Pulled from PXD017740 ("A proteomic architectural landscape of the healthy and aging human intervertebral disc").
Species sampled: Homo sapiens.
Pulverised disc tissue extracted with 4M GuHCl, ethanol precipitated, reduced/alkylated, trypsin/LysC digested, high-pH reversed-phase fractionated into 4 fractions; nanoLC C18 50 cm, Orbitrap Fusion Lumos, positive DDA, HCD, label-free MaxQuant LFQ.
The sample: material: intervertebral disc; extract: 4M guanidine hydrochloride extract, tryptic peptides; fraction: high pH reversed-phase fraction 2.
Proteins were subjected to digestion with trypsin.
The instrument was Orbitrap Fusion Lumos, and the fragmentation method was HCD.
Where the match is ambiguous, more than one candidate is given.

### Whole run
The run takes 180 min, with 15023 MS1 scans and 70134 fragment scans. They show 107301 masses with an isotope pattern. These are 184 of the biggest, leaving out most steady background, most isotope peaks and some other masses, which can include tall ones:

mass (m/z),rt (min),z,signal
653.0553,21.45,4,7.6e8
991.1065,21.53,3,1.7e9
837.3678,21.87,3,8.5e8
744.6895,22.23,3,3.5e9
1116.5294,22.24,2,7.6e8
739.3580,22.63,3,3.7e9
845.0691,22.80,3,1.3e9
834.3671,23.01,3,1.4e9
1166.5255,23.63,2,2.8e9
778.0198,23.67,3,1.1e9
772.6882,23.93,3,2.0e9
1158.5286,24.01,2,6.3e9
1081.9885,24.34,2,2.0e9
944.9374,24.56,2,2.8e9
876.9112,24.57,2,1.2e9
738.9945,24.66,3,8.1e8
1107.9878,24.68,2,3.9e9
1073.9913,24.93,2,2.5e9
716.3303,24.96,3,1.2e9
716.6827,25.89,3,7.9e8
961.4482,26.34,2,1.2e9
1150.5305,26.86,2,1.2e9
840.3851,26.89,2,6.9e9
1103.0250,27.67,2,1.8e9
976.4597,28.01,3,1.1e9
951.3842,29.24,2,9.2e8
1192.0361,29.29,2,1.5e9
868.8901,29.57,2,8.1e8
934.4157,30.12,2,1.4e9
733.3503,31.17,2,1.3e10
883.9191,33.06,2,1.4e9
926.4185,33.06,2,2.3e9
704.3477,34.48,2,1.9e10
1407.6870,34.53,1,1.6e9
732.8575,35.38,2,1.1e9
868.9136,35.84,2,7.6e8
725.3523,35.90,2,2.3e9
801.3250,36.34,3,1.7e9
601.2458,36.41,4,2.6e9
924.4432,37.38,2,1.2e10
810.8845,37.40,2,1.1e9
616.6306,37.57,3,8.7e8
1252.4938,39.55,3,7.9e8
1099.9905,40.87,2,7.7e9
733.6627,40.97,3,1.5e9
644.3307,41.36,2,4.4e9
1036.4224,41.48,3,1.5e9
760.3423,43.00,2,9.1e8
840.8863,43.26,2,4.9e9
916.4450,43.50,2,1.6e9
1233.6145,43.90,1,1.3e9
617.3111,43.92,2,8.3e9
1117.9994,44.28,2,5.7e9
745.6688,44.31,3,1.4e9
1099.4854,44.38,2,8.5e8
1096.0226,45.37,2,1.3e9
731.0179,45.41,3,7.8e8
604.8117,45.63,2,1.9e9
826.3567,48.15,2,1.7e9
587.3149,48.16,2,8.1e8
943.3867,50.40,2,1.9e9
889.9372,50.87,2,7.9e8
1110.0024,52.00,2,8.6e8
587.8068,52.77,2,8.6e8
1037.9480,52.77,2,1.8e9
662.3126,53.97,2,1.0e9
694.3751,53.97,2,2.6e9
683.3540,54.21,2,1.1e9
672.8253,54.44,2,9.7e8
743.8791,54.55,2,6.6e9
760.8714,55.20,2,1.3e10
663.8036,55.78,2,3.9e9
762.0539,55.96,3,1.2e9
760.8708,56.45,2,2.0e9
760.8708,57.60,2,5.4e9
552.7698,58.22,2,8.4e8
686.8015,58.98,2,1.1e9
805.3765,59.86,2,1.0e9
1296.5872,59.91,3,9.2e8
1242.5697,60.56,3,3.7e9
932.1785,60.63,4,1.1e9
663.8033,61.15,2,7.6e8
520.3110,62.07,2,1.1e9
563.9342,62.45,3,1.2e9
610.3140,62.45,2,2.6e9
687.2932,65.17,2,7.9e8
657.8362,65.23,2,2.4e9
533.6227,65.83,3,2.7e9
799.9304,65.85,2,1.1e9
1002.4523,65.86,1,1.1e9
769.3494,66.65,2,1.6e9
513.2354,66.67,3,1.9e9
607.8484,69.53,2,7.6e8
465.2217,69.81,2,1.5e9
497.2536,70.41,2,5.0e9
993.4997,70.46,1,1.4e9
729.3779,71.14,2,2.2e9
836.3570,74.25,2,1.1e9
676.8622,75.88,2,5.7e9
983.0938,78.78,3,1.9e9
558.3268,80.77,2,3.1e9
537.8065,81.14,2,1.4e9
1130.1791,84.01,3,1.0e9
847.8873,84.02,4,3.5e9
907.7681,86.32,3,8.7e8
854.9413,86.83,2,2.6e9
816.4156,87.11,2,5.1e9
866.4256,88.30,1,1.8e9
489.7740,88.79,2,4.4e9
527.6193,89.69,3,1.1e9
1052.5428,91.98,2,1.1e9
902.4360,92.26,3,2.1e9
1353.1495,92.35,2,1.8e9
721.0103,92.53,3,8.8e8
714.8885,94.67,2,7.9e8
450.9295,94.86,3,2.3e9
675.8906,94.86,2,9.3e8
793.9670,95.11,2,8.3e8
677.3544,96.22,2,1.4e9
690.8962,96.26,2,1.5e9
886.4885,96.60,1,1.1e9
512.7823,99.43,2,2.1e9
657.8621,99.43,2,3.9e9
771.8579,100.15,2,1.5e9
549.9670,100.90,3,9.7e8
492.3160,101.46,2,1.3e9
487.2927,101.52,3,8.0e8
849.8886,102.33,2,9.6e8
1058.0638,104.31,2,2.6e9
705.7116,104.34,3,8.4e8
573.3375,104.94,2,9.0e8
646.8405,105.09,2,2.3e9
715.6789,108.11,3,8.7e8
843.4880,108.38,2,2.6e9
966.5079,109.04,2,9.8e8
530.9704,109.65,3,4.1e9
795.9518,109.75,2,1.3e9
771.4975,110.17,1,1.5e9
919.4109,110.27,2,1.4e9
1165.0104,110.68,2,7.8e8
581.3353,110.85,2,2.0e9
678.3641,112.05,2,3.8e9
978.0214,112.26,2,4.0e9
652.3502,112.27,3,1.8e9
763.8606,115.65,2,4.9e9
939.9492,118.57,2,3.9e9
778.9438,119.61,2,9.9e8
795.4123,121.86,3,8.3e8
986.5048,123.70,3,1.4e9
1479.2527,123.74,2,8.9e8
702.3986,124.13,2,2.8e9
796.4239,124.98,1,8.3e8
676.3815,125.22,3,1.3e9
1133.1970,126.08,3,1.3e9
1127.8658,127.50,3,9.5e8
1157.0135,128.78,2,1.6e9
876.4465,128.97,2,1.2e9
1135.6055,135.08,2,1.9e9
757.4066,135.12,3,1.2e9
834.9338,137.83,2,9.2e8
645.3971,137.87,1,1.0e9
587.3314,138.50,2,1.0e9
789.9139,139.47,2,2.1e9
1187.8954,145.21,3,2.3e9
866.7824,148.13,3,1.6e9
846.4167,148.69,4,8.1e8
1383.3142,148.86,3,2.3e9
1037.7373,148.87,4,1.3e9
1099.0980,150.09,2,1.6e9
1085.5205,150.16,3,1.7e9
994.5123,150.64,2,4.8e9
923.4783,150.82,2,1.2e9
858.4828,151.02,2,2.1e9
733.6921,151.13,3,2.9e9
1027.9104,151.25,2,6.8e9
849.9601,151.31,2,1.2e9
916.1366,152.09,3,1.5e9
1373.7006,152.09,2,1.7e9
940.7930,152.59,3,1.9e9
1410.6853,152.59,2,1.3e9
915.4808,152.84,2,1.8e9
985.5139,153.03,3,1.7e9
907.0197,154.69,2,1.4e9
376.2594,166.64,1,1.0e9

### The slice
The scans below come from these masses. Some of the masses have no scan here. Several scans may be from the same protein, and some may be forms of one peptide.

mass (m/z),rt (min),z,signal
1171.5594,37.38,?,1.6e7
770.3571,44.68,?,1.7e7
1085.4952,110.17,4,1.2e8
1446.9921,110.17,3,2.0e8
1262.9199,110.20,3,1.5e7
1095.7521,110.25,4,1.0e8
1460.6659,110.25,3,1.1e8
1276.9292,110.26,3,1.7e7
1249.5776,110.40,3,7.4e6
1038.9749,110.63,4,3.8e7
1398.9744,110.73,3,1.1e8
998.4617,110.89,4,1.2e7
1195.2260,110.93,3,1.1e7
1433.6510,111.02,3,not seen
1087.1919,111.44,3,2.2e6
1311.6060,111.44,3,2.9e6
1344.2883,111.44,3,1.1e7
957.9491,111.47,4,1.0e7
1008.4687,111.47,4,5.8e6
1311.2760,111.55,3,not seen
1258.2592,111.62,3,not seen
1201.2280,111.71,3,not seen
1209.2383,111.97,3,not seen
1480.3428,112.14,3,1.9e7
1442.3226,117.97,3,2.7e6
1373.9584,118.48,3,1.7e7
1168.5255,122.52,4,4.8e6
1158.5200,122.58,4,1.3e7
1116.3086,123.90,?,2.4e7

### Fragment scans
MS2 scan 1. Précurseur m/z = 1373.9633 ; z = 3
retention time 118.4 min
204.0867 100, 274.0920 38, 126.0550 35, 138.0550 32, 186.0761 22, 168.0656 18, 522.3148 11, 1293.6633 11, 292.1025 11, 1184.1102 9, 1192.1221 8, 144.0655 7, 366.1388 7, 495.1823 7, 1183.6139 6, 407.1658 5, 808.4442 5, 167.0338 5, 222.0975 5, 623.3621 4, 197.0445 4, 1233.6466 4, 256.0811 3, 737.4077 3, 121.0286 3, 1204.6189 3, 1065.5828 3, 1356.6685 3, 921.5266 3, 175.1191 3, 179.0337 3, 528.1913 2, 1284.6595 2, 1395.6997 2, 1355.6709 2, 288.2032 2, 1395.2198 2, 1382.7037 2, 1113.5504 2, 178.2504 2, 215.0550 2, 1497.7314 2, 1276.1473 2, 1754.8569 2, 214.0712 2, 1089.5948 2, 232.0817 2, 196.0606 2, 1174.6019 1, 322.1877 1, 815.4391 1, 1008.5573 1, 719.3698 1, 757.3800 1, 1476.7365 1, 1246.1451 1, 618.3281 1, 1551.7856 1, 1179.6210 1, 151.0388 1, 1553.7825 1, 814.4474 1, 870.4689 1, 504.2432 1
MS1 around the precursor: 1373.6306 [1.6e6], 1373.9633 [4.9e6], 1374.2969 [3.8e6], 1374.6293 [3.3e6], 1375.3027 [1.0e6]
What it could be:
1. LGLSFNSISAVDNGSLANTPHLR, glycosylated (about 1737 Da of glycan, composition uncertain) (highly likely, 90%)
Fragment assignments:
HexNAc fragment oxonium 138.0550
HexNAc fragment oxonium 144.0655
HexNAc-2H2O oxonium 168.0656
y1 175.1191
HexNAc-H2O oxonium 186.0761
HexNAc oxonium 204.0867
y2 288.2032
HexHexNAc oxonium 366.1388
y4 522.3148
Hex2HexNAc oxonium 528.1913
y5 623.3621
b7 719.3698
y6 737.4077
y7 808.4442
b8-H2O 814.4474
y8 921.5266
y9 1008.5573
y10 1065.5828
b11 1089.5948
y11 1179.6210
Y0²⁺ 1192.1221
b12 1204.6189
Y1²⁺ 1293.6633
y15 1551.7856

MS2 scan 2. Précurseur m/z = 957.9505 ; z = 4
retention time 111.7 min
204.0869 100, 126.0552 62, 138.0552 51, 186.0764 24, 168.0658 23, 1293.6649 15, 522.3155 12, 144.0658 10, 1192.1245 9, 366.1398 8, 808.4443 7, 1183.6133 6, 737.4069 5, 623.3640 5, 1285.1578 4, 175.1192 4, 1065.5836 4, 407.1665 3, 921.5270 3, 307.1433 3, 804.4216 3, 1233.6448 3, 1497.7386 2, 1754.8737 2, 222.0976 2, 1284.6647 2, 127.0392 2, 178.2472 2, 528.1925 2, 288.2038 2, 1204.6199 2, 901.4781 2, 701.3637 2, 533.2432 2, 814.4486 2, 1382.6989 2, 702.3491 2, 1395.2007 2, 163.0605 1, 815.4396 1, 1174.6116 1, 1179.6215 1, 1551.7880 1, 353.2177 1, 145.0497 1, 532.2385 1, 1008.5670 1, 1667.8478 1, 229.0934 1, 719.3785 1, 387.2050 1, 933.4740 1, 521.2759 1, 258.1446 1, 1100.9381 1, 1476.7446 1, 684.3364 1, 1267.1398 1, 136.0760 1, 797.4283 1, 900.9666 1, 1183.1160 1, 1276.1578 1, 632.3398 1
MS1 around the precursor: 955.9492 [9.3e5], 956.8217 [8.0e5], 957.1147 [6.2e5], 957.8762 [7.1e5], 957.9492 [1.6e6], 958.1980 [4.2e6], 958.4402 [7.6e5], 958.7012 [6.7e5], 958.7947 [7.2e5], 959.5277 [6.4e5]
What it could be:
1. LGLSFNSISAVDNGSLANTPHLR plus an N-glycan near 1445 Da; its composition is open, taking the precursor as the M+1 isotope peak (highly likely, 90%)
Fragment assignments:
HexNAc fragment oxonium 138.0552
HexNAc fragment oxonium 144.0658
HexNAc-2H2O oxonium 168.0658
y1 175.1192
HexNAc-H2O oxonium 186.0764
HexNAc oxonium 204.0869
internal GLS 258.1446
y2 288.2038
b4-H2O 353.2177
HexHexNAc oxonium 366.1398
y4 522.3155
Hex2HexNAc oxonium 528.1925
y5 623.3640
b6 632.3398
b7-H2O 701.3637
b7-NH3 702.3491
b7 719.3785
y6 737.4069
y7 808.4443
b8-H2O 814.4486
b9-H2O 901.4781
y8 921.5270
y18²⁺ 933.4740
y9 1008.5670
y10 1065.5836
y11 1179.6215
Y0²⁺ 1192.1245
b12 1204.6199
Y1²⁺ 1293.6649
Y2²⁺ 1395.2007
y15 1551.7880

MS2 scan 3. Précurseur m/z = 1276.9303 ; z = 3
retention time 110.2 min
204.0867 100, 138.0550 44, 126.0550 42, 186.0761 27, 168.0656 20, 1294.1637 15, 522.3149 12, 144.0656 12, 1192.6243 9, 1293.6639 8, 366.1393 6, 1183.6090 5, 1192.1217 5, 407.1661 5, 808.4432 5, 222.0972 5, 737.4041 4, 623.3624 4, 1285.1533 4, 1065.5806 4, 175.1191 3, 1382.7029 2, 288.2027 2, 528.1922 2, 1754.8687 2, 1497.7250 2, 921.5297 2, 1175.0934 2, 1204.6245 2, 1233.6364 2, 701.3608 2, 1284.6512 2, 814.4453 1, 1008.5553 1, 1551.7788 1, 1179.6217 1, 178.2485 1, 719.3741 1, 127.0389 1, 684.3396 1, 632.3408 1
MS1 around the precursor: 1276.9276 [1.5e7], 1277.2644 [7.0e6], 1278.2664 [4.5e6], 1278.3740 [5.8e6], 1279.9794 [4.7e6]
What it could be:
1. LGLSFNSISAVDNGSLANTPHLR carrying about 1445 Da of N-glycan of unsettled composition, taking the precursor as the M+1 isotope peak (highly likely, 90%)
Fragment assignments:
HexNAc fragment oxonium 138.0550
HexNAc fragment oxonium 144.0656
HexNAc-2H2O oxonium 168.0656
y1 175.1191
HexNAc-H2O oxonium 186.0761
HexNAc oxonium 204.0867
y2 288.2027
HexHexNAc oxonium 366.1393
y4 522.3149
Hex2HexNAc oxonium 528.1922
y5 623.3624
b6 632.3408
b7-H2O 701.3608
b7 719.3741
y6 737.4041
y7 808.4432
b8-H2O 814.4453
y8 921.5297
y9 1008.5553
y10 1065.5806
y11 1179.6217
Y0²⁺ 1192.1217
Y0²⁺ isotope 1192.6243
b12 1204.6245
Y1²⁺ 1293.6639
Y1²⁺ isotope 1294.1637
y15 1551.7788

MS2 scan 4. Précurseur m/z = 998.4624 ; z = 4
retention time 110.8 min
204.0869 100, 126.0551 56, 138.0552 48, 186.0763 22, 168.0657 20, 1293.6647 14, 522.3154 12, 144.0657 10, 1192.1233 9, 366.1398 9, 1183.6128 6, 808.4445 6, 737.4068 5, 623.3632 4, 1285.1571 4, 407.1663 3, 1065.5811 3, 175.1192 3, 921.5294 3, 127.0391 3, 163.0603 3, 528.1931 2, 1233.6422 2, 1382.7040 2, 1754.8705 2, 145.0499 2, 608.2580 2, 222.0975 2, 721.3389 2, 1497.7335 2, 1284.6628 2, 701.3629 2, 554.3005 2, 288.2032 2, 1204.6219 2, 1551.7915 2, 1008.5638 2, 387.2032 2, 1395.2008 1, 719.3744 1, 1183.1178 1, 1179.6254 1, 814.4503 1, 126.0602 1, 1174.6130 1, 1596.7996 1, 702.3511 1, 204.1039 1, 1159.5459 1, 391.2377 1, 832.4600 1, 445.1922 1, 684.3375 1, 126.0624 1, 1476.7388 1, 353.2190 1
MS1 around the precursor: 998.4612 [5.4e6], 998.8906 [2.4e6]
What it could be:
1. LGLSFNSISAVDNGSLANTPHLR with an N-glycan of about 1607 Da, composition not settled, taking the precursor as the M+1 isotope peak (highly likely, 90%)
Fragment assignments:
HexNAc fragment oxonium 138.0552
HexNAc fragment oxonium 144.0657
HexNAc-2H2O oxonium 168.0657
y1 175.1192
HexNAc-H2O oxonium 186.0763
HexNAc oxonium 204.0869
y2 288.2032
b4-H2O 353.2190
HexHexNAc oxonium 366.1398
y4 522.3154
Hex2HexNAc oxonium 528.1931
y5 623.3632
b7-H2O 701.3629
b7-NH3 702.3511
b7 719.3744
y6 737.4068
y7 808.4445
b8-H2O 814.4503
b8 832.4600
y8 921.5294
y9 1008.5638
y10 1065.5811
y11 1179.6254
Y0²⁺ 1192.1233
b12 1204.6219
Y1²⁺ 1293.6647
Y2²⁺ 1395.2008
y15 1551.7915

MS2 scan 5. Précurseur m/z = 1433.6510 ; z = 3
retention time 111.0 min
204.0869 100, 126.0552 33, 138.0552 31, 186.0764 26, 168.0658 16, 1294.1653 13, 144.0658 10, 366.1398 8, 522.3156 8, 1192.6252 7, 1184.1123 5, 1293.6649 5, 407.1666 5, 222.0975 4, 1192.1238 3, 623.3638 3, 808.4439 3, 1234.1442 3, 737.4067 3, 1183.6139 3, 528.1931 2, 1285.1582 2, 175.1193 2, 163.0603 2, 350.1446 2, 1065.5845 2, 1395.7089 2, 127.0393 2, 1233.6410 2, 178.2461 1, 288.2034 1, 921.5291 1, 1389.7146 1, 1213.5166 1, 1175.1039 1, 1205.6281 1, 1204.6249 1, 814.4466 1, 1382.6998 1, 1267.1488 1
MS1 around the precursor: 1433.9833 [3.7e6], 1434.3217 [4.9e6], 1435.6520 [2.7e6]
What it could be:
1. LGLSFNSISAVDNGSLANTPHLR with an N-glycan of about 1915 Da, composition not settled, taking the precursor as the M+1 isotope peak (highly likely, 90%)
Fragment assignments:
HexNAc fragment oxonium 138.0552
HexNAc fragment oxonium 144.0658
HexNAc-2H2O oxonium 168.0658
y1 175.1193
HexNAc-H2O oxonium 186.0764
HexNAc oxonium 204.0869
y2 288.2034
HexHexNAc oxonium 366.1398
y4 522.3156
Hex2HexNAc oxonium 528.1931
y5 623.3638
y6 737.4067
y7 808.4439
b8-H2O 814.4466
y8 921.5291
y10 1065.5845
Y0²⁺ 1192.1238
Y0²⁺ isotope 1192.6252
b12 1204.6249
b12 isotope 1205.6281
Y1²⁺ 1293.6649
Y1²⁺ isotope 1294.1653

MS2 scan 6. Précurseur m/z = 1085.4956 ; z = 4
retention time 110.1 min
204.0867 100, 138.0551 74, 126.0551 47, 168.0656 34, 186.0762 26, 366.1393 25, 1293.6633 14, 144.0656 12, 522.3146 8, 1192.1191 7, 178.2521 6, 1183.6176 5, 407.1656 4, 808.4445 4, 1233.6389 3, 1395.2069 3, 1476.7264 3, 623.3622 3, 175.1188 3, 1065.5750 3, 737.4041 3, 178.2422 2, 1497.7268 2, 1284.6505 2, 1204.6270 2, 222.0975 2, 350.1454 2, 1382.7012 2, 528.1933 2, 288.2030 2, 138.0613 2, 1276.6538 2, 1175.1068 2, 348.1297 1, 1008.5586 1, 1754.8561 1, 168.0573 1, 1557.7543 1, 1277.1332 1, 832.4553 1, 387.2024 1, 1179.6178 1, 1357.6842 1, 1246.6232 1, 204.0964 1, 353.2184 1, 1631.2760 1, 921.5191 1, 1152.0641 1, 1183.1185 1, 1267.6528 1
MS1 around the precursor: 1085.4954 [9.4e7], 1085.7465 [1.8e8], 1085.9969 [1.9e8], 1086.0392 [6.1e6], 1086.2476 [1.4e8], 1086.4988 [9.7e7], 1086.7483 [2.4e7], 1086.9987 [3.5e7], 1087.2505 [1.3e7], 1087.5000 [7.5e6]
What it could be:
1. LGLSFNSISAVDNGSLANTPHLR with an N-glycan of about 1956 Da, composition not settled (highly likely, 90%)
Fragment assignments:
HexNAc fragment oxonium 138.0551
HexNAc fragment oxonium 144.0656
HexNAc-2H2O oxonium 168.0656
y1 175.1188
HexNAc-H2O oxonium 186.0762
HexNAc oxonium 204.0867
y2 288.2030
b4-H2O 353.2184
HexHexNAc oxonium 366.1393
y4 522.3146
Hex2HexNAc oxonium 528.1933
y5 623.3622
y6 737.4041
y7 808.4445
b8 832.4553
y8 921.5191
y9 1008.5586
y10 1065.5750
y11 1179.6178
Y0²⁺ 1192.1191
b12 1204.6270
Y1²⁺ 1293.6633
b14-H2O 1357.6842
Y2²⁺ 1395.2069

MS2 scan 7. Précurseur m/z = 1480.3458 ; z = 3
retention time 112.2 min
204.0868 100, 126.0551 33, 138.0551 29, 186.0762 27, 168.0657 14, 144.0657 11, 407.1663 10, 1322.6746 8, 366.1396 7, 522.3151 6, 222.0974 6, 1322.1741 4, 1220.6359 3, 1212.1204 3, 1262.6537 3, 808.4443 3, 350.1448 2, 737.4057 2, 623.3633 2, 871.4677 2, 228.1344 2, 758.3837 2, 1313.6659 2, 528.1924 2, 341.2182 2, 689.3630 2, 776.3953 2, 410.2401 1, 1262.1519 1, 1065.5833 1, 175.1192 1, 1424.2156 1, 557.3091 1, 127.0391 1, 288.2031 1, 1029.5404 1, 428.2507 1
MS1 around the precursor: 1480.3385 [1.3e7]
What it could be: none found

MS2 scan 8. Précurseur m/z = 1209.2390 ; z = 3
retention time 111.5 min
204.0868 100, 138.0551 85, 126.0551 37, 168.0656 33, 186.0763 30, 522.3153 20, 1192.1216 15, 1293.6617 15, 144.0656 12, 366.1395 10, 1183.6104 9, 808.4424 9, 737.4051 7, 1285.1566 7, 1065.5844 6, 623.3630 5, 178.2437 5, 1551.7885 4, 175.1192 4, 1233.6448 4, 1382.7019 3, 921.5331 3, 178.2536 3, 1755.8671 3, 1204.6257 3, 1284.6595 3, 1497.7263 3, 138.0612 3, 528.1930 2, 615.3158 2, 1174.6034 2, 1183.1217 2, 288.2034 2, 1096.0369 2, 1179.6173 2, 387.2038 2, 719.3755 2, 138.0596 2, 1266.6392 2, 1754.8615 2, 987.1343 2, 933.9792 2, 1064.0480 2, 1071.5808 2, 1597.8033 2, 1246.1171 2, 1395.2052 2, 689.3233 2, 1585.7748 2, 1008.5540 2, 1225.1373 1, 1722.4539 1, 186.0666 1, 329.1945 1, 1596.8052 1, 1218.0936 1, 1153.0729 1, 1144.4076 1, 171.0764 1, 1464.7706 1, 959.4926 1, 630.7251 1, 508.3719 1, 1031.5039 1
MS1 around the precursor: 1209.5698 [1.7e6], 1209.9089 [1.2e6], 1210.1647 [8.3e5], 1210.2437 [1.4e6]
What it could be:
1. LGLSFNSISAVDNGSLANTPHLR carrying about 1241 Da of N-glycan of unsettled composition, taking the precursor as the M+1 isotope peak (highly likely, 90%)
Fragment assignments:
HexNAc fragment oxonium 138.0551
HexNAc fragment oxonium 144.0656
HexNAc-2H2O oxonium 168.0656
y1 175.1192
HexNAc-H2O oxonium 186.0763
HexNAc oxonium 204.0868
y2 288.2034
HexHexNAc oxonium 366.1395
y4 522.3153
Hex2HexNAc oxonium 528.1930
b6-NH3 615.3158
y5 623.3630
b7 719.3755
y6 737.4051
y7 808.4424
y8 921.5331
y9 1008.5540
y10 1065.5844
b11-H2O 1071.5808
y11 1179.6173
Y0²⁺ 1192.1216
b12 1204.6257
Y1²⁺ 1293.6617
Y2²⁺ 1395.2052
y14 1464.7706
y15 1551.7885

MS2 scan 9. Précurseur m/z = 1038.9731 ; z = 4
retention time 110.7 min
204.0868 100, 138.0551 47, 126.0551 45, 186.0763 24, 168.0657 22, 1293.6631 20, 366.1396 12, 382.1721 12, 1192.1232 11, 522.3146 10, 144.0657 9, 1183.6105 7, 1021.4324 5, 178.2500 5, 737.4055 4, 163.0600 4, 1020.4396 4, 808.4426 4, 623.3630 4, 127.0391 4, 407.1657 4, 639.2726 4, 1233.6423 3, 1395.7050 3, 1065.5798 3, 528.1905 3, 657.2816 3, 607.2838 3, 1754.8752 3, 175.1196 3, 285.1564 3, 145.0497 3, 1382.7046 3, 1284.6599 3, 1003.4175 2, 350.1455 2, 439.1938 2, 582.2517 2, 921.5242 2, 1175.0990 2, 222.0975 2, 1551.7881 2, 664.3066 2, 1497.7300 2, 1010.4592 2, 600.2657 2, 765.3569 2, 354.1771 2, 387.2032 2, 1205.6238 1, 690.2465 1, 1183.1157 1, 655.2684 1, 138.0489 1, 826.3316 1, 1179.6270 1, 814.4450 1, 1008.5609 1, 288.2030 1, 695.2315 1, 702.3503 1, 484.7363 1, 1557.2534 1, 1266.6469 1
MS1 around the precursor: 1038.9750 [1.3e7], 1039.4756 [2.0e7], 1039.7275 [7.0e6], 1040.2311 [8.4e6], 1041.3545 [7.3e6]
What it could be:
1. LGLSFNSISAVDNGSLANTPHLR carrying about 1769 Da of N-glycan of unsettled composition, taking the precursor as the M+1 isotope peak (highly likely, 90%)
Fragment assignments:
HexNAc fragment oxonium 138.0551
HexNAc fragment oxonium 144.0657
HexNAc-2H2O oxonium 168.0657
y1 175.1196
HexNAc-H2O oxonium 186.0763
HexNAc oxonium 204.0868
y2 288.2030
HexHexNAc oxonium 366.1396
y4 522.3146
Hex2HexNAc oxonium 528.1905
y5 623.3630
b7-NH3 702.3503
y6 737.4055
y7 808.4426
b8-H2O 814.4450
y8 921.5242
y9 1008.5609
y10 1065.5798
y11 1179.6270
Y0²⁺ 1192.1232
Y1²⁺ 1293.6631
y15 1551.7881
Y4²⁺ 1557.2534

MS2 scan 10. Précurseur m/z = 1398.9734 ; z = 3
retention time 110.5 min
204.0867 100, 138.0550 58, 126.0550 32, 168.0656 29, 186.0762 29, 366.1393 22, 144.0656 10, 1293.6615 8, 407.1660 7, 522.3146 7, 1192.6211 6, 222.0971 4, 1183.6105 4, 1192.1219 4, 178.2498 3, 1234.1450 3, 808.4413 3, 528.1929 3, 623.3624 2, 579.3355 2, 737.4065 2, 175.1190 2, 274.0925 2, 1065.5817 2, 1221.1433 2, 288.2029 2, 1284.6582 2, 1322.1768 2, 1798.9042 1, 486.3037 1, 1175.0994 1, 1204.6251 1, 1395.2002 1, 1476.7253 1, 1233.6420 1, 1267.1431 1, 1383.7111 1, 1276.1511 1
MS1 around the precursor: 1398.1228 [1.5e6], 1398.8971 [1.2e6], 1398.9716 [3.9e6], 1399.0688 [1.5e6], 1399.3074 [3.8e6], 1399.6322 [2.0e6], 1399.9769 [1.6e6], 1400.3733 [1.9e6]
What it could be:
1. LGLSFNSISAVDNGSLANTPHLR with an N-glycan of about 1810 Da, composition not settled, taking the precursor as the M+2 isotope peak (highly likely, 90%)
Fragment assignments:
HexNAc fragment oxonium 138.0550
HexNAc fragment oxonium 144.0656
HexNAc-2H2O oxonium 168.0656
y1 175.1190
HexNAc-H2O oxonium 186.0762
HexNAc oxonium 204.0867
y2 288.2029
HexHexNAc oxonium 366.1393
y4 522.3146
Hex2HexNAc oxonium 528.1929
y5 623.3624
y6 737.4065
y7 808.4413
y10 1065.5817
Y0²⁺ 1192.1219
Y0²⁺ isotope 1192.6211
b12 1204.6251
Y1²⁺ 1293.6615
Y2²⁺ 1395.2002

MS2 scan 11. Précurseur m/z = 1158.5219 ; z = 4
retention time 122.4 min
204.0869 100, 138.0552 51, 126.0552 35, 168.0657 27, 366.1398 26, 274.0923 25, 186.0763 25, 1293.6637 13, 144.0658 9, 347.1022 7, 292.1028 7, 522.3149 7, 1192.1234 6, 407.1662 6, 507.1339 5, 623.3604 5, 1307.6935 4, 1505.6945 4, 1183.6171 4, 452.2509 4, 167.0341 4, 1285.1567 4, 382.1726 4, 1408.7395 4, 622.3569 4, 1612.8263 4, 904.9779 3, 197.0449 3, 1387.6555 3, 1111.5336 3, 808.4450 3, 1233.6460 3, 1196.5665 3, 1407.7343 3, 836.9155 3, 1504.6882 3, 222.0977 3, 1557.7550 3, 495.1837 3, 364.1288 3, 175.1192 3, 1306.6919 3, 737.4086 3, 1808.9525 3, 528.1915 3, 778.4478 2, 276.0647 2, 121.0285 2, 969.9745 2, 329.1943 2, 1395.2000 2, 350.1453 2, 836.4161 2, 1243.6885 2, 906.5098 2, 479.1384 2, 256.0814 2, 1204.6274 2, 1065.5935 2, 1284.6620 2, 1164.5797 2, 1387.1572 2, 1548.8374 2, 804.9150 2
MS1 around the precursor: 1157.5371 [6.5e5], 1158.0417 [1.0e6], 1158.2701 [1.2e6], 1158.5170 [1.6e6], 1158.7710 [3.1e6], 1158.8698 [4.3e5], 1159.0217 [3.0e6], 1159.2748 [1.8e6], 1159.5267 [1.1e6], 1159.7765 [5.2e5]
What it could be:
1. LGLSFNSISAVDNGSLANTPHLR with an N-glycan of about 2247 Da, composition not settled, taking the precursor as the M+1 isotope peak (highly likely, 90%)
Fragment assignments:
HexNAc fragment oxonium 138.0552
HexNAc fragment oxonium 144.0658
HexNAc-2H2O oxonium 168.0657
y1 175.1192
HexNAc-H2O oxonium 186.0763
HexNAc oxonium 204.0869
NeuAc-H2O oxonium 274.0923
NeuAc oxonium 292.1028
HexHexNAc oxonium 366.1398
y4 522.3149
Hex2HexNAc oxonium 528.1915
y5 623.3604
y6 737.4086
y7 808.4450
y10 1065.5935
Y0²⁺ 1192.1234
b12 1204.6274
Y1²⁺ 1293.6637
Y2²⁺ 1395.2000

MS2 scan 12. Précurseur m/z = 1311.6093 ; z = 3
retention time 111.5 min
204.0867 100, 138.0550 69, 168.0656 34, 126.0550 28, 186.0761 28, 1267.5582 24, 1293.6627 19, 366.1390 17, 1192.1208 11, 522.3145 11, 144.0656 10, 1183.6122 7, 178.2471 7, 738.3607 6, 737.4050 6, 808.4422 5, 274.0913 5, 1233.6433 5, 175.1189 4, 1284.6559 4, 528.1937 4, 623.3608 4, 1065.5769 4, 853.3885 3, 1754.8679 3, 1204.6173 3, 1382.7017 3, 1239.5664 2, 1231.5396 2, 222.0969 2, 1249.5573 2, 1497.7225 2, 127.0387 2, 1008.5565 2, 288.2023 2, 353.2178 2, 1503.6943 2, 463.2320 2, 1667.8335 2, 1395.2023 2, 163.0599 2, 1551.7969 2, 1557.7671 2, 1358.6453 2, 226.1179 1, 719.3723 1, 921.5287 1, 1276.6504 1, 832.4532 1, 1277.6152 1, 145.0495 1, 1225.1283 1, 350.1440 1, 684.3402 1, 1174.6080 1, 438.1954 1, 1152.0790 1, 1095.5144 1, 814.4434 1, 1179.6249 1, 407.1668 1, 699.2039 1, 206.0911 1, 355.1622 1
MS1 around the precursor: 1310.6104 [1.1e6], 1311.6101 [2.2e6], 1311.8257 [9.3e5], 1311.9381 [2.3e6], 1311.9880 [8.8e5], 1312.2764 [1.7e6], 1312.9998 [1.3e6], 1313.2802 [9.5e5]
What it could be:
1. LGLSFNSISAVDNGSLANTPHLR carrying about 1550 Da of N-glycan of unsettled composition (highly likely, 90%)
Fragment assignments:
HexNAc fragment oxonium 138.0550
HexNAc fragment oxonium 144.0656
HexNAc-2H2O oxonium 168.0656
y1 175.1189
HexNAc-H2O oxonium 186.0761
HexNAc oxonium 204.0867
y2 288.2023
b4-H2O 353.2178
HexHexNAc oxonium 366.1390
y4 522.3145
Hex2HexNAc oxonium 528.1937
y5 623.3608
b7 719.3723
y6 737.4050
y7 808.4422
b8-H2O 814.4434
b8 832.4532
y8 921.5287
y9 1008.5565
y10 1065.5769
y11 1179.6249
Y0²⁺ 1192.1208
b12 1204.6173
y12-H2O 1276.6504
y12-NH3 1277.6152
Y1²⁺ 1293.6627
b14-NH3 1358.6453
Y2²⁺ 1395.2023
y15 1551.7969

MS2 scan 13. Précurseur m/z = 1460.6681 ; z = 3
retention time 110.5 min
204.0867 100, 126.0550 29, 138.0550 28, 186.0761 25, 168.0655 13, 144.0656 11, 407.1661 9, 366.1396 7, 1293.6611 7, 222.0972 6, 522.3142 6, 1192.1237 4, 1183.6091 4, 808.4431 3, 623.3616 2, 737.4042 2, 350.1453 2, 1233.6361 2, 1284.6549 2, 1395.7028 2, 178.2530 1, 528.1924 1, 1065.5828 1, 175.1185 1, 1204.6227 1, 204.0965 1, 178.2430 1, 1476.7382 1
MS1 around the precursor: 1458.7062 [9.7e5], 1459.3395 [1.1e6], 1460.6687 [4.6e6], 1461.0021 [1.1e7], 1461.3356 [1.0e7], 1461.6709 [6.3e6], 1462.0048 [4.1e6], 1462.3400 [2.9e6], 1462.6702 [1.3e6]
What it could be:
1. LGLSFNSISAVDNGSLANTPHLR with an N-glycan of about 1997 Da, composition not settled (highly likely, 90%)
Fragment assignments:
HexNAc fragment oxonium 138.0550
HexNAc fragment oxonium 144.0656
HexNAc-2H2O oxonium 168.0655
y1 175.1185
HexNAc-H2O oxonium 186.0761
HexNAc oxonium 204.0867
HexHexNAc oxonium 366.1396
y4 522.3142
Hex2HexNAc oxonium 528.1924
y5 623.3616
y6 737.4042
y7 808.4431
y10 1065.5828
Y0²⁺ 1192.1237
b12 1204.6227
Y1²⁺ 1293.6611

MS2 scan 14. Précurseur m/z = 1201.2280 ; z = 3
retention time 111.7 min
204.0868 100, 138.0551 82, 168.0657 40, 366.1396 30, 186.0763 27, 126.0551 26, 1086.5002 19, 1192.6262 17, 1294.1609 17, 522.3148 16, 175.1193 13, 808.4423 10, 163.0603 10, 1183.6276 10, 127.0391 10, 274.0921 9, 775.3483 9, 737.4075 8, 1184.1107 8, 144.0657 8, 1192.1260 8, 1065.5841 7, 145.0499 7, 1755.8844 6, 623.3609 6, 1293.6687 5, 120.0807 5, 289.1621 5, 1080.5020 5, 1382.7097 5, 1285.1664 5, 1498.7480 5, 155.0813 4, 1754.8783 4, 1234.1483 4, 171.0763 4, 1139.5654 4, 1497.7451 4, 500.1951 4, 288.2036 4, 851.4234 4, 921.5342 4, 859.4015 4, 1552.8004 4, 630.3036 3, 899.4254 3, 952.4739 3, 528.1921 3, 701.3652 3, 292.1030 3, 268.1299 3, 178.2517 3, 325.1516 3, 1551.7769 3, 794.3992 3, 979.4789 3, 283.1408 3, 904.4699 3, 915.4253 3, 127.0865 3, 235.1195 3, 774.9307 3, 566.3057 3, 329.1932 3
What it could be:
1. LGLSFNSISAVDNGSLANTPHLR plus an N-glycan near 1216 Da; its composition is open, taking the precursor as the M+2 isotope peak (highly likely, 90%)
Fragment assignments:
immonium F 120.0807
HexNAc fragment oxonium 138.0551
HexNAc fragment oxonium 144.0657
HexNAc-2H2O oxonium 168.0657
y1 175.1193
HexNAc-H2O oxonium 186.0763
HexNAc oxonium 204.0868
internal PH 235.1195
y2 288.2036
HexHexNAc oxonium 366.1396
y4 522.3148
Hex2HexNAc oxonium 528.1921
y5 623.3609
b7-H2O 701.3652
y6 737.4075
y7 808.4423
y8 921.5342
y10 1065.5841
Y0²⁺ 1192.1260
Y0²⁺ isotope 1192.6262
Y1²⁺ 1293.6687
y15 1551.7769

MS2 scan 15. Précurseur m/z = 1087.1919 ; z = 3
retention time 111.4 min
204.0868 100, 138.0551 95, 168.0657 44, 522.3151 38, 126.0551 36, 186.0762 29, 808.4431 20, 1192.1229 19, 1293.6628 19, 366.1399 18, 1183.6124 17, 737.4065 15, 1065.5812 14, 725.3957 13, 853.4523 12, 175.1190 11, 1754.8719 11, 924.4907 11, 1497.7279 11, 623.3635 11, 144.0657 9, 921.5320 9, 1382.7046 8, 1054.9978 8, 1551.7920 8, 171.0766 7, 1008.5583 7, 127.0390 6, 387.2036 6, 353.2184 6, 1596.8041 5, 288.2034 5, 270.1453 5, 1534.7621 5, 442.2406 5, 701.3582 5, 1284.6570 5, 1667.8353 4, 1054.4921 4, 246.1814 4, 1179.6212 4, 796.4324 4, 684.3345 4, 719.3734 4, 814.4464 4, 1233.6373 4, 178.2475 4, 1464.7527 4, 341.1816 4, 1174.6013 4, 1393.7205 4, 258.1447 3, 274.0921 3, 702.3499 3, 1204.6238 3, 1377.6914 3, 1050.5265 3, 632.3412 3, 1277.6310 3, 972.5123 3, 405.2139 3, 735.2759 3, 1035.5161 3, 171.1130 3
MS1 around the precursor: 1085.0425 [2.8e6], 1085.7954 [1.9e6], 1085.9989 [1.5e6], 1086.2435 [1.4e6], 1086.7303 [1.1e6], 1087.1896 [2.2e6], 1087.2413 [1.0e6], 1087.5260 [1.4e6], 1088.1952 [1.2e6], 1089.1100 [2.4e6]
What it could be:
1. LGLSFNSISAVDNGSLANTPHLR carrying about 876 Da of N-glycan of unsettled composition (highly likely, 90%)
Fragment assignments:
HexNAc fragment oxonium 138.0551
HexNAc fragment oxonium 144.0657
HexNAc-2H2O oxonium 168.0657
b2 171.1130
y1 175.1190
HexNAc-H2O oxonium 186.0762
HexNAc oxonium 204.0868
internal GLS 258.1447
y2 288.2034
b4-H2O 353.2184
HexHexNAc oxonium 366.1399
internal GLSF 405.2139
y4 522.3151
y5 623.3635
b6 632.3412
b7-H2O 701.3582
b7-NH3 702.3499
b7 719.3734
y6 737.4065
y7 808.4431
b8-H2O 814.4464
y8 921.5320
b10-H2O 972.5123
y9 1008.5583
y20²⁺ 1050.5265
y10 1065.5812
y11 1179.6212
Y0²⁺ 1192.1229
b12 1204.6238
y12-NH3 1277.6310
Y1²⁺ 1293.6628
y13 1393.7205
y14 1464.7527
y15-NH3 1534.7621
y15 1551.7920

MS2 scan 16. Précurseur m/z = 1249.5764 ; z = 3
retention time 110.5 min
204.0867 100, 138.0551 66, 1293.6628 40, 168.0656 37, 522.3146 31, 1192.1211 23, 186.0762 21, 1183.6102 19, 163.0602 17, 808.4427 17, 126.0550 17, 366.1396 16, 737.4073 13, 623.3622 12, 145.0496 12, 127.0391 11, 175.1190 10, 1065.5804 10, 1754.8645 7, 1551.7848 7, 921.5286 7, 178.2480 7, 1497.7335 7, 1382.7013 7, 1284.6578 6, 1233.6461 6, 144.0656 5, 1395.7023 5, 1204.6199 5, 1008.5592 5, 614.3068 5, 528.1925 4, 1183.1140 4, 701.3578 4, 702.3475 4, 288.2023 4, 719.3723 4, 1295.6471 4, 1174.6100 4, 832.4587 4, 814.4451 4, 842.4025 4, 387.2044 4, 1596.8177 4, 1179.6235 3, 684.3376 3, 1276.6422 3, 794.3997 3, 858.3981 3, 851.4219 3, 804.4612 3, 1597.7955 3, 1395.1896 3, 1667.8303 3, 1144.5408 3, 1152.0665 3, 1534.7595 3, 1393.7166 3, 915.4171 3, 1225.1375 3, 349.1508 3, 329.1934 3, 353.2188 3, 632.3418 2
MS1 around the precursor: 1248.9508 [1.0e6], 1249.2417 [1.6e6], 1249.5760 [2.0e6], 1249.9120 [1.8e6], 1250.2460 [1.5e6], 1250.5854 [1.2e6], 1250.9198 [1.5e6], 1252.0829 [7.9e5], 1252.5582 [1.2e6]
What it could be:
1. LGLSFNSISAVDNGSLANTPHLR with an N-glycan of about 1362 Da, composition not settled, taking the precursor as the M+1 isotope peak (highly likely, 90%)
Fragment assignments:
HexNAc fragment oxonium 138.0551
HexNAc fragment oxonium 144.0656
HexNAc-2H2O oxonium 168.0656
y1 175.1190
HexNAc-H2O oxonium 186.0762
HexNAc oxonium 204.0867
y2 288.2023
internal SFN 349.1508
b4-H2O 353.2188
HexHexNAc oxonium 366.1396
y4 522.3146
Hex2HexNAc oxonium 528.1925
y5 623.3622
b6 632.3418
b7-H2O 701.3578
b7-NH3 702.3475
b7 719.3723
y6 737.4073
a8 804.4612
y7 808.4427
b8-H2O 814.4451
b8 832.4587
y8 921.5286
y9 1008.5592
y10 1065.5804
y11 1179.6235
Y0²⁺ 1192.1211
b12 1204.6199
y12-H2O 1276.6422
Y1²⁺ 1293.6628
y13 1393.7166
Y2²⁺ 1395.1896
Y2²⁺ isotope 1395.7023
y15-NH3 1534.7595
y15 1551.7848

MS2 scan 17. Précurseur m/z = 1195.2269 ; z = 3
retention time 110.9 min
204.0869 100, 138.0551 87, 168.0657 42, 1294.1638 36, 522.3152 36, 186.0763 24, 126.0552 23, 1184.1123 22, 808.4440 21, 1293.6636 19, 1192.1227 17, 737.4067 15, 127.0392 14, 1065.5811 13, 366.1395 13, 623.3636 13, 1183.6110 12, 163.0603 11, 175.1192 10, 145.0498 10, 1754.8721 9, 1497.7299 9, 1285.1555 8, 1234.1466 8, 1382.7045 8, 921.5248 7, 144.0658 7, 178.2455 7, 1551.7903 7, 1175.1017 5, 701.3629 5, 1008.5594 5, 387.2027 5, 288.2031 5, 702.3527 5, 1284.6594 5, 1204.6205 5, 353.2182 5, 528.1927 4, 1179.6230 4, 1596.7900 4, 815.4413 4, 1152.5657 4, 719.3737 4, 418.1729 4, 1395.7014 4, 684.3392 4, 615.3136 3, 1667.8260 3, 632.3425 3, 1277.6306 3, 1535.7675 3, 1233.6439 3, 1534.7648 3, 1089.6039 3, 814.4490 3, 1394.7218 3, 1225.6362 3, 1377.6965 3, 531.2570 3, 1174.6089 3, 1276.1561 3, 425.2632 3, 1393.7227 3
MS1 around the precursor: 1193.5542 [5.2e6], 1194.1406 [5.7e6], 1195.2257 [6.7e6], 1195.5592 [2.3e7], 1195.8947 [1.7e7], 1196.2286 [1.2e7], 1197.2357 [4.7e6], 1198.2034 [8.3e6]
What it could be:
1. LGLSFNSISAVDNGSLANTPHLR plus an N-glycan near 1200 Da; its composition is open (highly likely, 90%)
Fragment assignments:
HexNAc fragment oxonium 138.0551
HexNAc fragment oxonium 144.0658
HexNAc-2H2O oxonium 168.0657
y1 175.1192
HexNAc-H2O oxonium 186.0763
HexNAc oxonium 204.0869
y2 288.2031
b4-H2O 353.2182
HexHexNAc oxonium 366.1395
y3 425.2632
y4 522.3152
Hex2HexNAc oxonium 528.1927
b6-NH3 615.3136
y5 623.3636
b6 632.3425
b7-H2O 701.3629
b7-NH3 702.3527
b7 719.3737
y6 737.4067
y7 808.4440
b8-H2O 814.4490
y8 921.5248
y9 1008.5594
y10 1065.5811
b11 1089.6039
y11 1179.6230
Y0²⁺ 1192.1227
b12 1204.6205
y12-NH3 1277.6306
Y1²⁺ 1293.6636
Y1²⁺ isotope 1294.1638
y13 1393.7227
y13 isotope 1394.7218
y15-NH3 1534.7648
y15-NH3 isotope 1535.7675
y15 1551.7903

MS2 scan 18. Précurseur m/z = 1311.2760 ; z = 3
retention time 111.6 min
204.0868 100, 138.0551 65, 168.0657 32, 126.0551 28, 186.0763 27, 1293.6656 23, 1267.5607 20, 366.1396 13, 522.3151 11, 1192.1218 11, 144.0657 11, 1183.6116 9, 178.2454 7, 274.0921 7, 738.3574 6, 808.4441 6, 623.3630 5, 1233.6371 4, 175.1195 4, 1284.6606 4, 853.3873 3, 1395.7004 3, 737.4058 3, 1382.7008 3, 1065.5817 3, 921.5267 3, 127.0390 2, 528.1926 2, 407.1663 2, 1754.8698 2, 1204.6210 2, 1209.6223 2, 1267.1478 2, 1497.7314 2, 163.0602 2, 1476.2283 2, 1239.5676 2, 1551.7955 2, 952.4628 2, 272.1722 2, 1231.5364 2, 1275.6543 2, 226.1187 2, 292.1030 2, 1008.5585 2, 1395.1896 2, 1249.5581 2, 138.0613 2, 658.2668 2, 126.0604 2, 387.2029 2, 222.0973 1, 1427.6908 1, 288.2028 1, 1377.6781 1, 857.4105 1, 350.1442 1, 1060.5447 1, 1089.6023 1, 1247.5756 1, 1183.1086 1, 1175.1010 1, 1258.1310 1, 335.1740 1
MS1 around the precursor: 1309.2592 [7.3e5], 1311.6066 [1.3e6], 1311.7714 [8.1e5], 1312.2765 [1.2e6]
What it could be:
1. LGLSFNSISAVDNGSLANTPHLR carrying about 1549 Da of N-glycan of unsettled composition (highly likely, 90%)
Fragment assignments:
HexNAc fragment oxonium 138.0551
HexNAc fragment oxonium 144.0657
HexNAc-2H2O oxonium 168.0657
y1 175.1195
HexNAc-H2O oxonium 186.0763
HexNAc oxonium 204.0868
NeuAc-H2O oxonium 274.0921
y2 288.2028
NeuAc oxonium 292.1030
HexHexNAc oxonium 366.1396
y4 522.3151
Hex2HexNAc oxonium 528.1926
y5 623.3630
y6 737.4058
y7 808.4441
y8 921.5267
y9 1008.5585
y10 1065.5817
b11 1089.6023
Y0²⁺ 1192.1218
b12 1204.6210
Y1²⁺ 1293.6656
Y3²⁺ 1476.2283
y15 1551.7955

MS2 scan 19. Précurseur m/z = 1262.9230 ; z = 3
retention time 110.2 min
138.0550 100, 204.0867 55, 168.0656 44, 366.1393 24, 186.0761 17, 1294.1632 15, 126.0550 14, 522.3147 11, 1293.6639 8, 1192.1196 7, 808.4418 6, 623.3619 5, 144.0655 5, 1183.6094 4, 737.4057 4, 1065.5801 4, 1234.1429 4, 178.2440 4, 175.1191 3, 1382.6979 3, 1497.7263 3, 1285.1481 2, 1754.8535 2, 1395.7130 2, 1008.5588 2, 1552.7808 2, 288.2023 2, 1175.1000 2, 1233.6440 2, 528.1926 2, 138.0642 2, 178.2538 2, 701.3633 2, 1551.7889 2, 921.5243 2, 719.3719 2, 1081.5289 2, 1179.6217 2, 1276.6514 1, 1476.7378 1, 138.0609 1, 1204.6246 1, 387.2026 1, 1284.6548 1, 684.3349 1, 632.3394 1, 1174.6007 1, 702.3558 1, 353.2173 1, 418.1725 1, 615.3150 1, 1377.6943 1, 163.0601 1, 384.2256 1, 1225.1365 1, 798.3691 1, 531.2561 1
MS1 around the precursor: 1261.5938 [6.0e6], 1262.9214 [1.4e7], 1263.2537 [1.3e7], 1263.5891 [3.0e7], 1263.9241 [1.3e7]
What it could be:
1. LGLSFNSISAVDNGSLANTPHLR, glycosylated (about 1404 Da of glycan, composition uncertain) (highly likely, 90%)
Fragment assignments:
HexNAc fragment oxonium 138.0550
HexNAc fragment oxonium 144.0655
HexNAc-2H2O oxonium 168.0656
y1 175.1191
HexNAc-H2O oxonium 186.0761
HexNAc oxonium 204.0867
y2 288.2023
b4-H2O 353.2173
HexHexNAc oxonium 366.1393
y4 522.3147
Hex2HexNAc oxonium 528.1926
b6-NH3 615.3150
y5 623.3619
b6 632.3394
b7-H2O 701.3633
b7 719.3719
y6 737.4057
y7 808.4418
y8 921.5243
y9 1008.5588
y10 1065.5801
y11 1179.6217
Y0²⁺ 1192.1196
b12 1204.6246
Y1²⁺ 1293.6639
Y1²⁺ isotope 1294.1632
y15 1551.7889
y15 isotope 1552.7808

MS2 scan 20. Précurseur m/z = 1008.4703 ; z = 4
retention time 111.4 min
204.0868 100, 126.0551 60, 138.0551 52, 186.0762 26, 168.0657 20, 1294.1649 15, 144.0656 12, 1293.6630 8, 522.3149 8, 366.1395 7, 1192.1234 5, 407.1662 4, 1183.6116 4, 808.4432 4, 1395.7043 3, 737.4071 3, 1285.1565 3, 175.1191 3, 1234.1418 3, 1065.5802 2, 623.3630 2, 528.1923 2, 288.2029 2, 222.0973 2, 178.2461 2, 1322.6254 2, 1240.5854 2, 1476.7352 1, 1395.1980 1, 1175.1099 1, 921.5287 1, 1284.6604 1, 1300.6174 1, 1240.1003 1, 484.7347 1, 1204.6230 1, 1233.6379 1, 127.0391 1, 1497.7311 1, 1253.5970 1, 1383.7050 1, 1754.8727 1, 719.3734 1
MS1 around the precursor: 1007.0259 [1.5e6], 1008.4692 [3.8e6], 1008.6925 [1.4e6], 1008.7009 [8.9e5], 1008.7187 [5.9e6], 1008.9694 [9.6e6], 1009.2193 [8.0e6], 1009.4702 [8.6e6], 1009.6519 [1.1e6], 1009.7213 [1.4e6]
What it could be:
1. LGLSFNSISAVDNGSLANTPHLR plus an N-glycan near 1648 Da; its composition is open (highly likely, 90%)
Fragment assignments:
HexNAc fragment oxonium 138.0551
HexNAc fragment oxonium 144.0656
HexNAc-2H2O oxonium 168.0657
y1 175.1191
HexNAc-H2O oxonium 186.0762
HexNAc oxonium 204.0868
y2 288.2029
HexHexNAc oxonium 366.1395
y4 522.3149
Hex2HexNAc oxonium 528.1923
y5 623.3630
b7 719.3734
y6 737.4071
y7 808.4432
y8 921.5287
y10 1065.5802
Y0²⁺ 1192.1234
b12 1204.6230
Y1²⁺ 1293.6630
Y1²⁺ isotope 1294.1649
Y2²⁺ 1395.1980
Y2²⁺ isotope 1395.7043

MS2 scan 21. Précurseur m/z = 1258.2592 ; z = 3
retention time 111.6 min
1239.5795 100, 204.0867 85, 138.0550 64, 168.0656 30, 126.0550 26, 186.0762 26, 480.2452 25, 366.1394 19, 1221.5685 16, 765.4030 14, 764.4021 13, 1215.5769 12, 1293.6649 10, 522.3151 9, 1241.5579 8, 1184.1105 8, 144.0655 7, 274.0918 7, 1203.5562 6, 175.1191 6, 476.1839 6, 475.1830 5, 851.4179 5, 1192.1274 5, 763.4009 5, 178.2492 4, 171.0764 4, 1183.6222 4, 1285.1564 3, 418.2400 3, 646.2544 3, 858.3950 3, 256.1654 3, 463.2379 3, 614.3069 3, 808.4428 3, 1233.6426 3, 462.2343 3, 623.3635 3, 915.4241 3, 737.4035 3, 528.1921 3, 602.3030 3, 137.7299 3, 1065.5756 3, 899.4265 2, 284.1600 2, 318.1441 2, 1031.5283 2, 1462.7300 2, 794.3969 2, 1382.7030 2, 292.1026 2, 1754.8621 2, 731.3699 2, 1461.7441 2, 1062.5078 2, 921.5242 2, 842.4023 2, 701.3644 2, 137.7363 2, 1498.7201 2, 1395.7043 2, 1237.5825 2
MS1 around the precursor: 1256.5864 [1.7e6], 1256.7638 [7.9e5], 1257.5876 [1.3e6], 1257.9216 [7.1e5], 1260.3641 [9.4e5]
What it could be:
1. LGLSFNSISAVDNGSLANTPHLR, glycosylated (about 1388 Da of glycan, composition uncertain), taking the precursor as the M+2 isotope peak (highly likely, 90%)
Fragment assignments:
HexNAc fragment oxonium 138.0550
HexNAc fragment oxonium 144.0655
HexNAc-2H2O oxonium 168.0656
y1 175.1191
HexNAc-H2O oxonium 186.0762
HexNAc oxonium 204.0867
HexHexNAc oxonium 366.1394
internal LSFN 462.2343
y4 522.3151
Hex2HexNAc oxonium 528.1921
y5 623.3635
b7-H2O 701.3644
y6 737.4035
y7 808.4428
y8 921.5242
y10 1065.5756
Y0²⁺ 1192.1274
Y1²⁺ 1293.6649
b15 1462.7300

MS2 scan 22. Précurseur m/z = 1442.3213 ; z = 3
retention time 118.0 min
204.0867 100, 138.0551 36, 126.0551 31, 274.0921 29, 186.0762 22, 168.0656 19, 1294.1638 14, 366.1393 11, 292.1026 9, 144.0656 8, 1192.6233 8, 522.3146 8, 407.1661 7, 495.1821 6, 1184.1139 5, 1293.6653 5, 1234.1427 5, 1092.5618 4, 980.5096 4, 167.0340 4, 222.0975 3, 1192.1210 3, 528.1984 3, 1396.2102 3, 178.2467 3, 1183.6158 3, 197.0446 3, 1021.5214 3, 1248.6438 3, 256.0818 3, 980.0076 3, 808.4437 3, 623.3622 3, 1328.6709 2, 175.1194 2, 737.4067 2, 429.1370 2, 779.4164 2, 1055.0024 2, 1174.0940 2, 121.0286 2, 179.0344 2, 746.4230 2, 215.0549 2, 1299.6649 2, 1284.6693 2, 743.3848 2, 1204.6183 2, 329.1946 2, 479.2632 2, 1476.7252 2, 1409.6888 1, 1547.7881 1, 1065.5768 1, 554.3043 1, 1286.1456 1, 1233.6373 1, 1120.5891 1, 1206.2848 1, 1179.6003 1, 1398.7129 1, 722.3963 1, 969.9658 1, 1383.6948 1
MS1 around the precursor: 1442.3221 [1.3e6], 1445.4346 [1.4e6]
What it could be:
1. LGLSFNSISAVDNGSLANTPHLR with an N-glycan of about 1940 Da, composition not settled, taking the precursor as the M+2 isotope peak (highly likely, 90%)
Fragment assignments:
HexNAc fragment oxonium 138.0551
HexNAc fragment oxonium 144.0656
HexNAc-2H2O oxonium 168.0656
y1 175.1194
HexNAc-H2O oxonium 186.0762
HexNAc oxonium 204.0867
HexHexNAc oxonium 366.1393
y4 522.3146
Hex2HexNAc oxonium 528.1984
y5 623.3622
y6 737.4067
y7 808.4437
y10 1065.5768
Y0²⁺ 1192.1210
Y0²⁺ isotope 1192.6233
b12 1204.6183
Y1²⁺ 1293.6653
Y1²⁺ isotope 1294.1638

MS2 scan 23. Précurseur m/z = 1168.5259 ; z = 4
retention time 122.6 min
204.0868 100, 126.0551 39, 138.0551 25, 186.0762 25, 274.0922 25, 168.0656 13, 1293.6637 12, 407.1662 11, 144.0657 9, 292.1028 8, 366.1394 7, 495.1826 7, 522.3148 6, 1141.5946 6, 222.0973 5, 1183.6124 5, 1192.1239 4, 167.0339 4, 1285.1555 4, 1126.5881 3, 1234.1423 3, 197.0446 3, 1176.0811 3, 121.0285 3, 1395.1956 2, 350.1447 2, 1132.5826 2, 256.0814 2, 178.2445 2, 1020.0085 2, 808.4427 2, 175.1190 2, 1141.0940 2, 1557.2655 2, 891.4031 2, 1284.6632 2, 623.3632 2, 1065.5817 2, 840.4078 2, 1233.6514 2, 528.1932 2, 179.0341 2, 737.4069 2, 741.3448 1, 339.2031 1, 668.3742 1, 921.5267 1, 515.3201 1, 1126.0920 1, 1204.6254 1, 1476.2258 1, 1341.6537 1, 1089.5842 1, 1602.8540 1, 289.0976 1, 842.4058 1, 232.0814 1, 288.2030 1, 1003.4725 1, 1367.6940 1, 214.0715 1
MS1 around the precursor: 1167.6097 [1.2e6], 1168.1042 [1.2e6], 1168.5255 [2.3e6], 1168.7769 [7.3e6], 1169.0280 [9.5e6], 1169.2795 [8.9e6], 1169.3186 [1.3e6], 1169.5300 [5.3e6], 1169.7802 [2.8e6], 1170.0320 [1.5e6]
What it could be:
1. LGLSFNSISAVDNGSLANTPHLR carrying about 2288 Da of N-glycan of unsettled composition (highly likely, 90%)
Fragment assignments:
HexNAc fragment oxonium 138.0551
HexNAc fragment oxonium 144.0657
HexNAc-2H2O oxonium 168.0656
y1 175.1190
HexNAc-H2O oxonium 186.0762
HexNAc oxonium 204.0868
NeuAc-H2O oxonium 274.0922
y2 288.2030
NeuAc oxonium 292.1028
HexHexNAc oxonium 366.1394
y4 522.3148
Hex2HexNAc oxonium 528.1932
y5 623.3632
y6 737.4069
y7 808.4427
y8 921.5267
y10 1065.5817
b11 1089.5842
Y0²⁺ 1192.1239
b12 1204.6254
Y1²⁺ 1293.6637
Y2²⁺ 1395.1956
Y3²⁺ 1476.2258
Y4²⁺ 1557.2655

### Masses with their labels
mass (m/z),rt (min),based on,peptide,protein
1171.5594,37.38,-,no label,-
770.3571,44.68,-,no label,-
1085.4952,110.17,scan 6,LGLSFNSISAVDNGSLANTPHLR carrying about 1956 Da of N-glycan of unsettled composition,DCN
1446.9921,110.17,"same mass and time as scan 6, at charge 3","LGLSFNSISAVDNGSLANTPHLR with an N-glycan of about 1956 Da, composition not settled",DCN
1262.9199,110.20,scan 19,LGLSFNSISAVDNGSLANTPHLR carrying about 1404 Da of N-glycan of unsettled composition,DCN
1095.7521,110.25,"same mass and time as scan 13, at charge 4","LGLSFNSISAVDNGSLANTPHLR, glycosylated (about 1997 Da of glycan, composition uncertain)",DCN
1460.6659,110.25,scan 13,LGLSFNSISAVDNGSLANTPHLR carrying about 1997 Da of N-glycan of unsettled composition,DCN
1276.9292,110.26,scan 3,"LGLSFNSISAVDNGSLANTPHLR plus an N-glycan near 1445 Da; its composition is open, taking the precursor as the M+1 isotope peak",DCN
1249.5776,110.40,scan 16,"LGLSFNSISAVDNGSLANTPHLR carrying about 1362 Da of N-glycan of unsettled composition, taking the precursor as the M+1 isotope peak",DCN
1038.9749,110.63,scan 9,"LGLSFNSISAVDNGSLANTPHLR, glycosylated (about 1769 Da of glycan, composition uncertain), taking the precursor as the M+1 isotope peak",DCN
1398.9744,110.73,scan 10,"LGLSFNSISAVDNGSLANTPHLR plus an N-glycan near 1810 Da; its composition is open, taking the precursor as the M+2 isotope peak",DCN
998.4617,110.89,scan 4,"LGLSFNSISAVDNGSLANTPHLR with an N-glycan of about 1607 Da, composition not settled, taking the precursor as the M+1 isotope peak",DCN
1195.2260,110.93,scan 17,"LGLSFNSISAVDNGSLANTPHLR with an N-glycan of about 1200 Da, composition not settled",DCN
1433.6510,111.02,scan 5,"LGLSFNSISAVDNGSLANTPHLR carrying about 1915 Da of N-glycan of unsettled composition, taking the precursor as the M+1 isotope peak",DCN
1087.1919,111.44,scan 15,"LGLSFNSISAVDNGSLANTPHLR, glycosylated (about 876 Da of glycan, composition uncertain)",DCN
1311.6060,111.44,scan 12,LGLSFNSISAVDNGSLANTPHLR carrying about 1550 Da of N-glycan of unsettled composition,DCN
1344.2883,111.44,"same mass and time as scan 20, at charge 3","LGLSFNSISAVDNGSLANTPHLR, glycosylated (about 1648 Da of glycan, composition uncertain)",DCN
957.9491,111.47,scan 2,"LGLSFNSISAVDNGSLANTPHLR with an N-glycan of about 1445 Da, composition not settled, taking the precursor as the M+1 isotope peak",DCN
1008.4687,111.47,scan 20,"LGLSFNSISAVDNGSLANTPHLR with an N-glycan of about 1648 Da, composition not settled",DCN
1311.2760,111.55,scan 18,LGLSFNSISAVDNGSLANTPHLR carrying about 1549 Da of N-glycan of unsettled composition,DCN
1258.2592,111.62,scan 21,"LGLSFNSISAVDNGSLANTPHLR plus an N-glycan near 1388 Da; its composition is open, taking the precursor as the M+2 isotope peak",DCN
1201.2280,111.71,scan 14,"LGLSFNSISAVDNGSLANTPHLR carrying about 1216 Da of N-glycan of unsettled composition, taking the precursor as the M+2 isotope peak",DCN
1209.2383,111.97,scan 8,"LGLSFNSISAVDNGSLANTPHLR, glycosylated (about 1241 Da of glycan, composition uncertain), taking the precursor as the M+1 isotope peak",DCN
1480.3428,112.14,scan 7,no label,-
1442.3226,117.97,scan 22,"LGLSFNSISAVDNGSLANTPHLR plus an N-glycan near 1940 Da; its composition is open, taking the precursor as the M+2 isotope peak",DCN
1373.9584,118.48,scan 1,"LGLSFNSISAVDNGSLANTPHLR with an N-glycan of about 1737 Da, composition not settled",DCN
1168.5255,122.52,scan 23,LGLSFNSISAVDNGSLANTPHLR plus an N-glycan near 2288 Da; its composition is open,DCN
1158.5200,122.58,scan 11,"LGLSFNSISAVDNGSLANTPHLR plus an N-glycan near 2247 Da; its composition is open, taking the precursor as the M+1 isotope peak",DCN
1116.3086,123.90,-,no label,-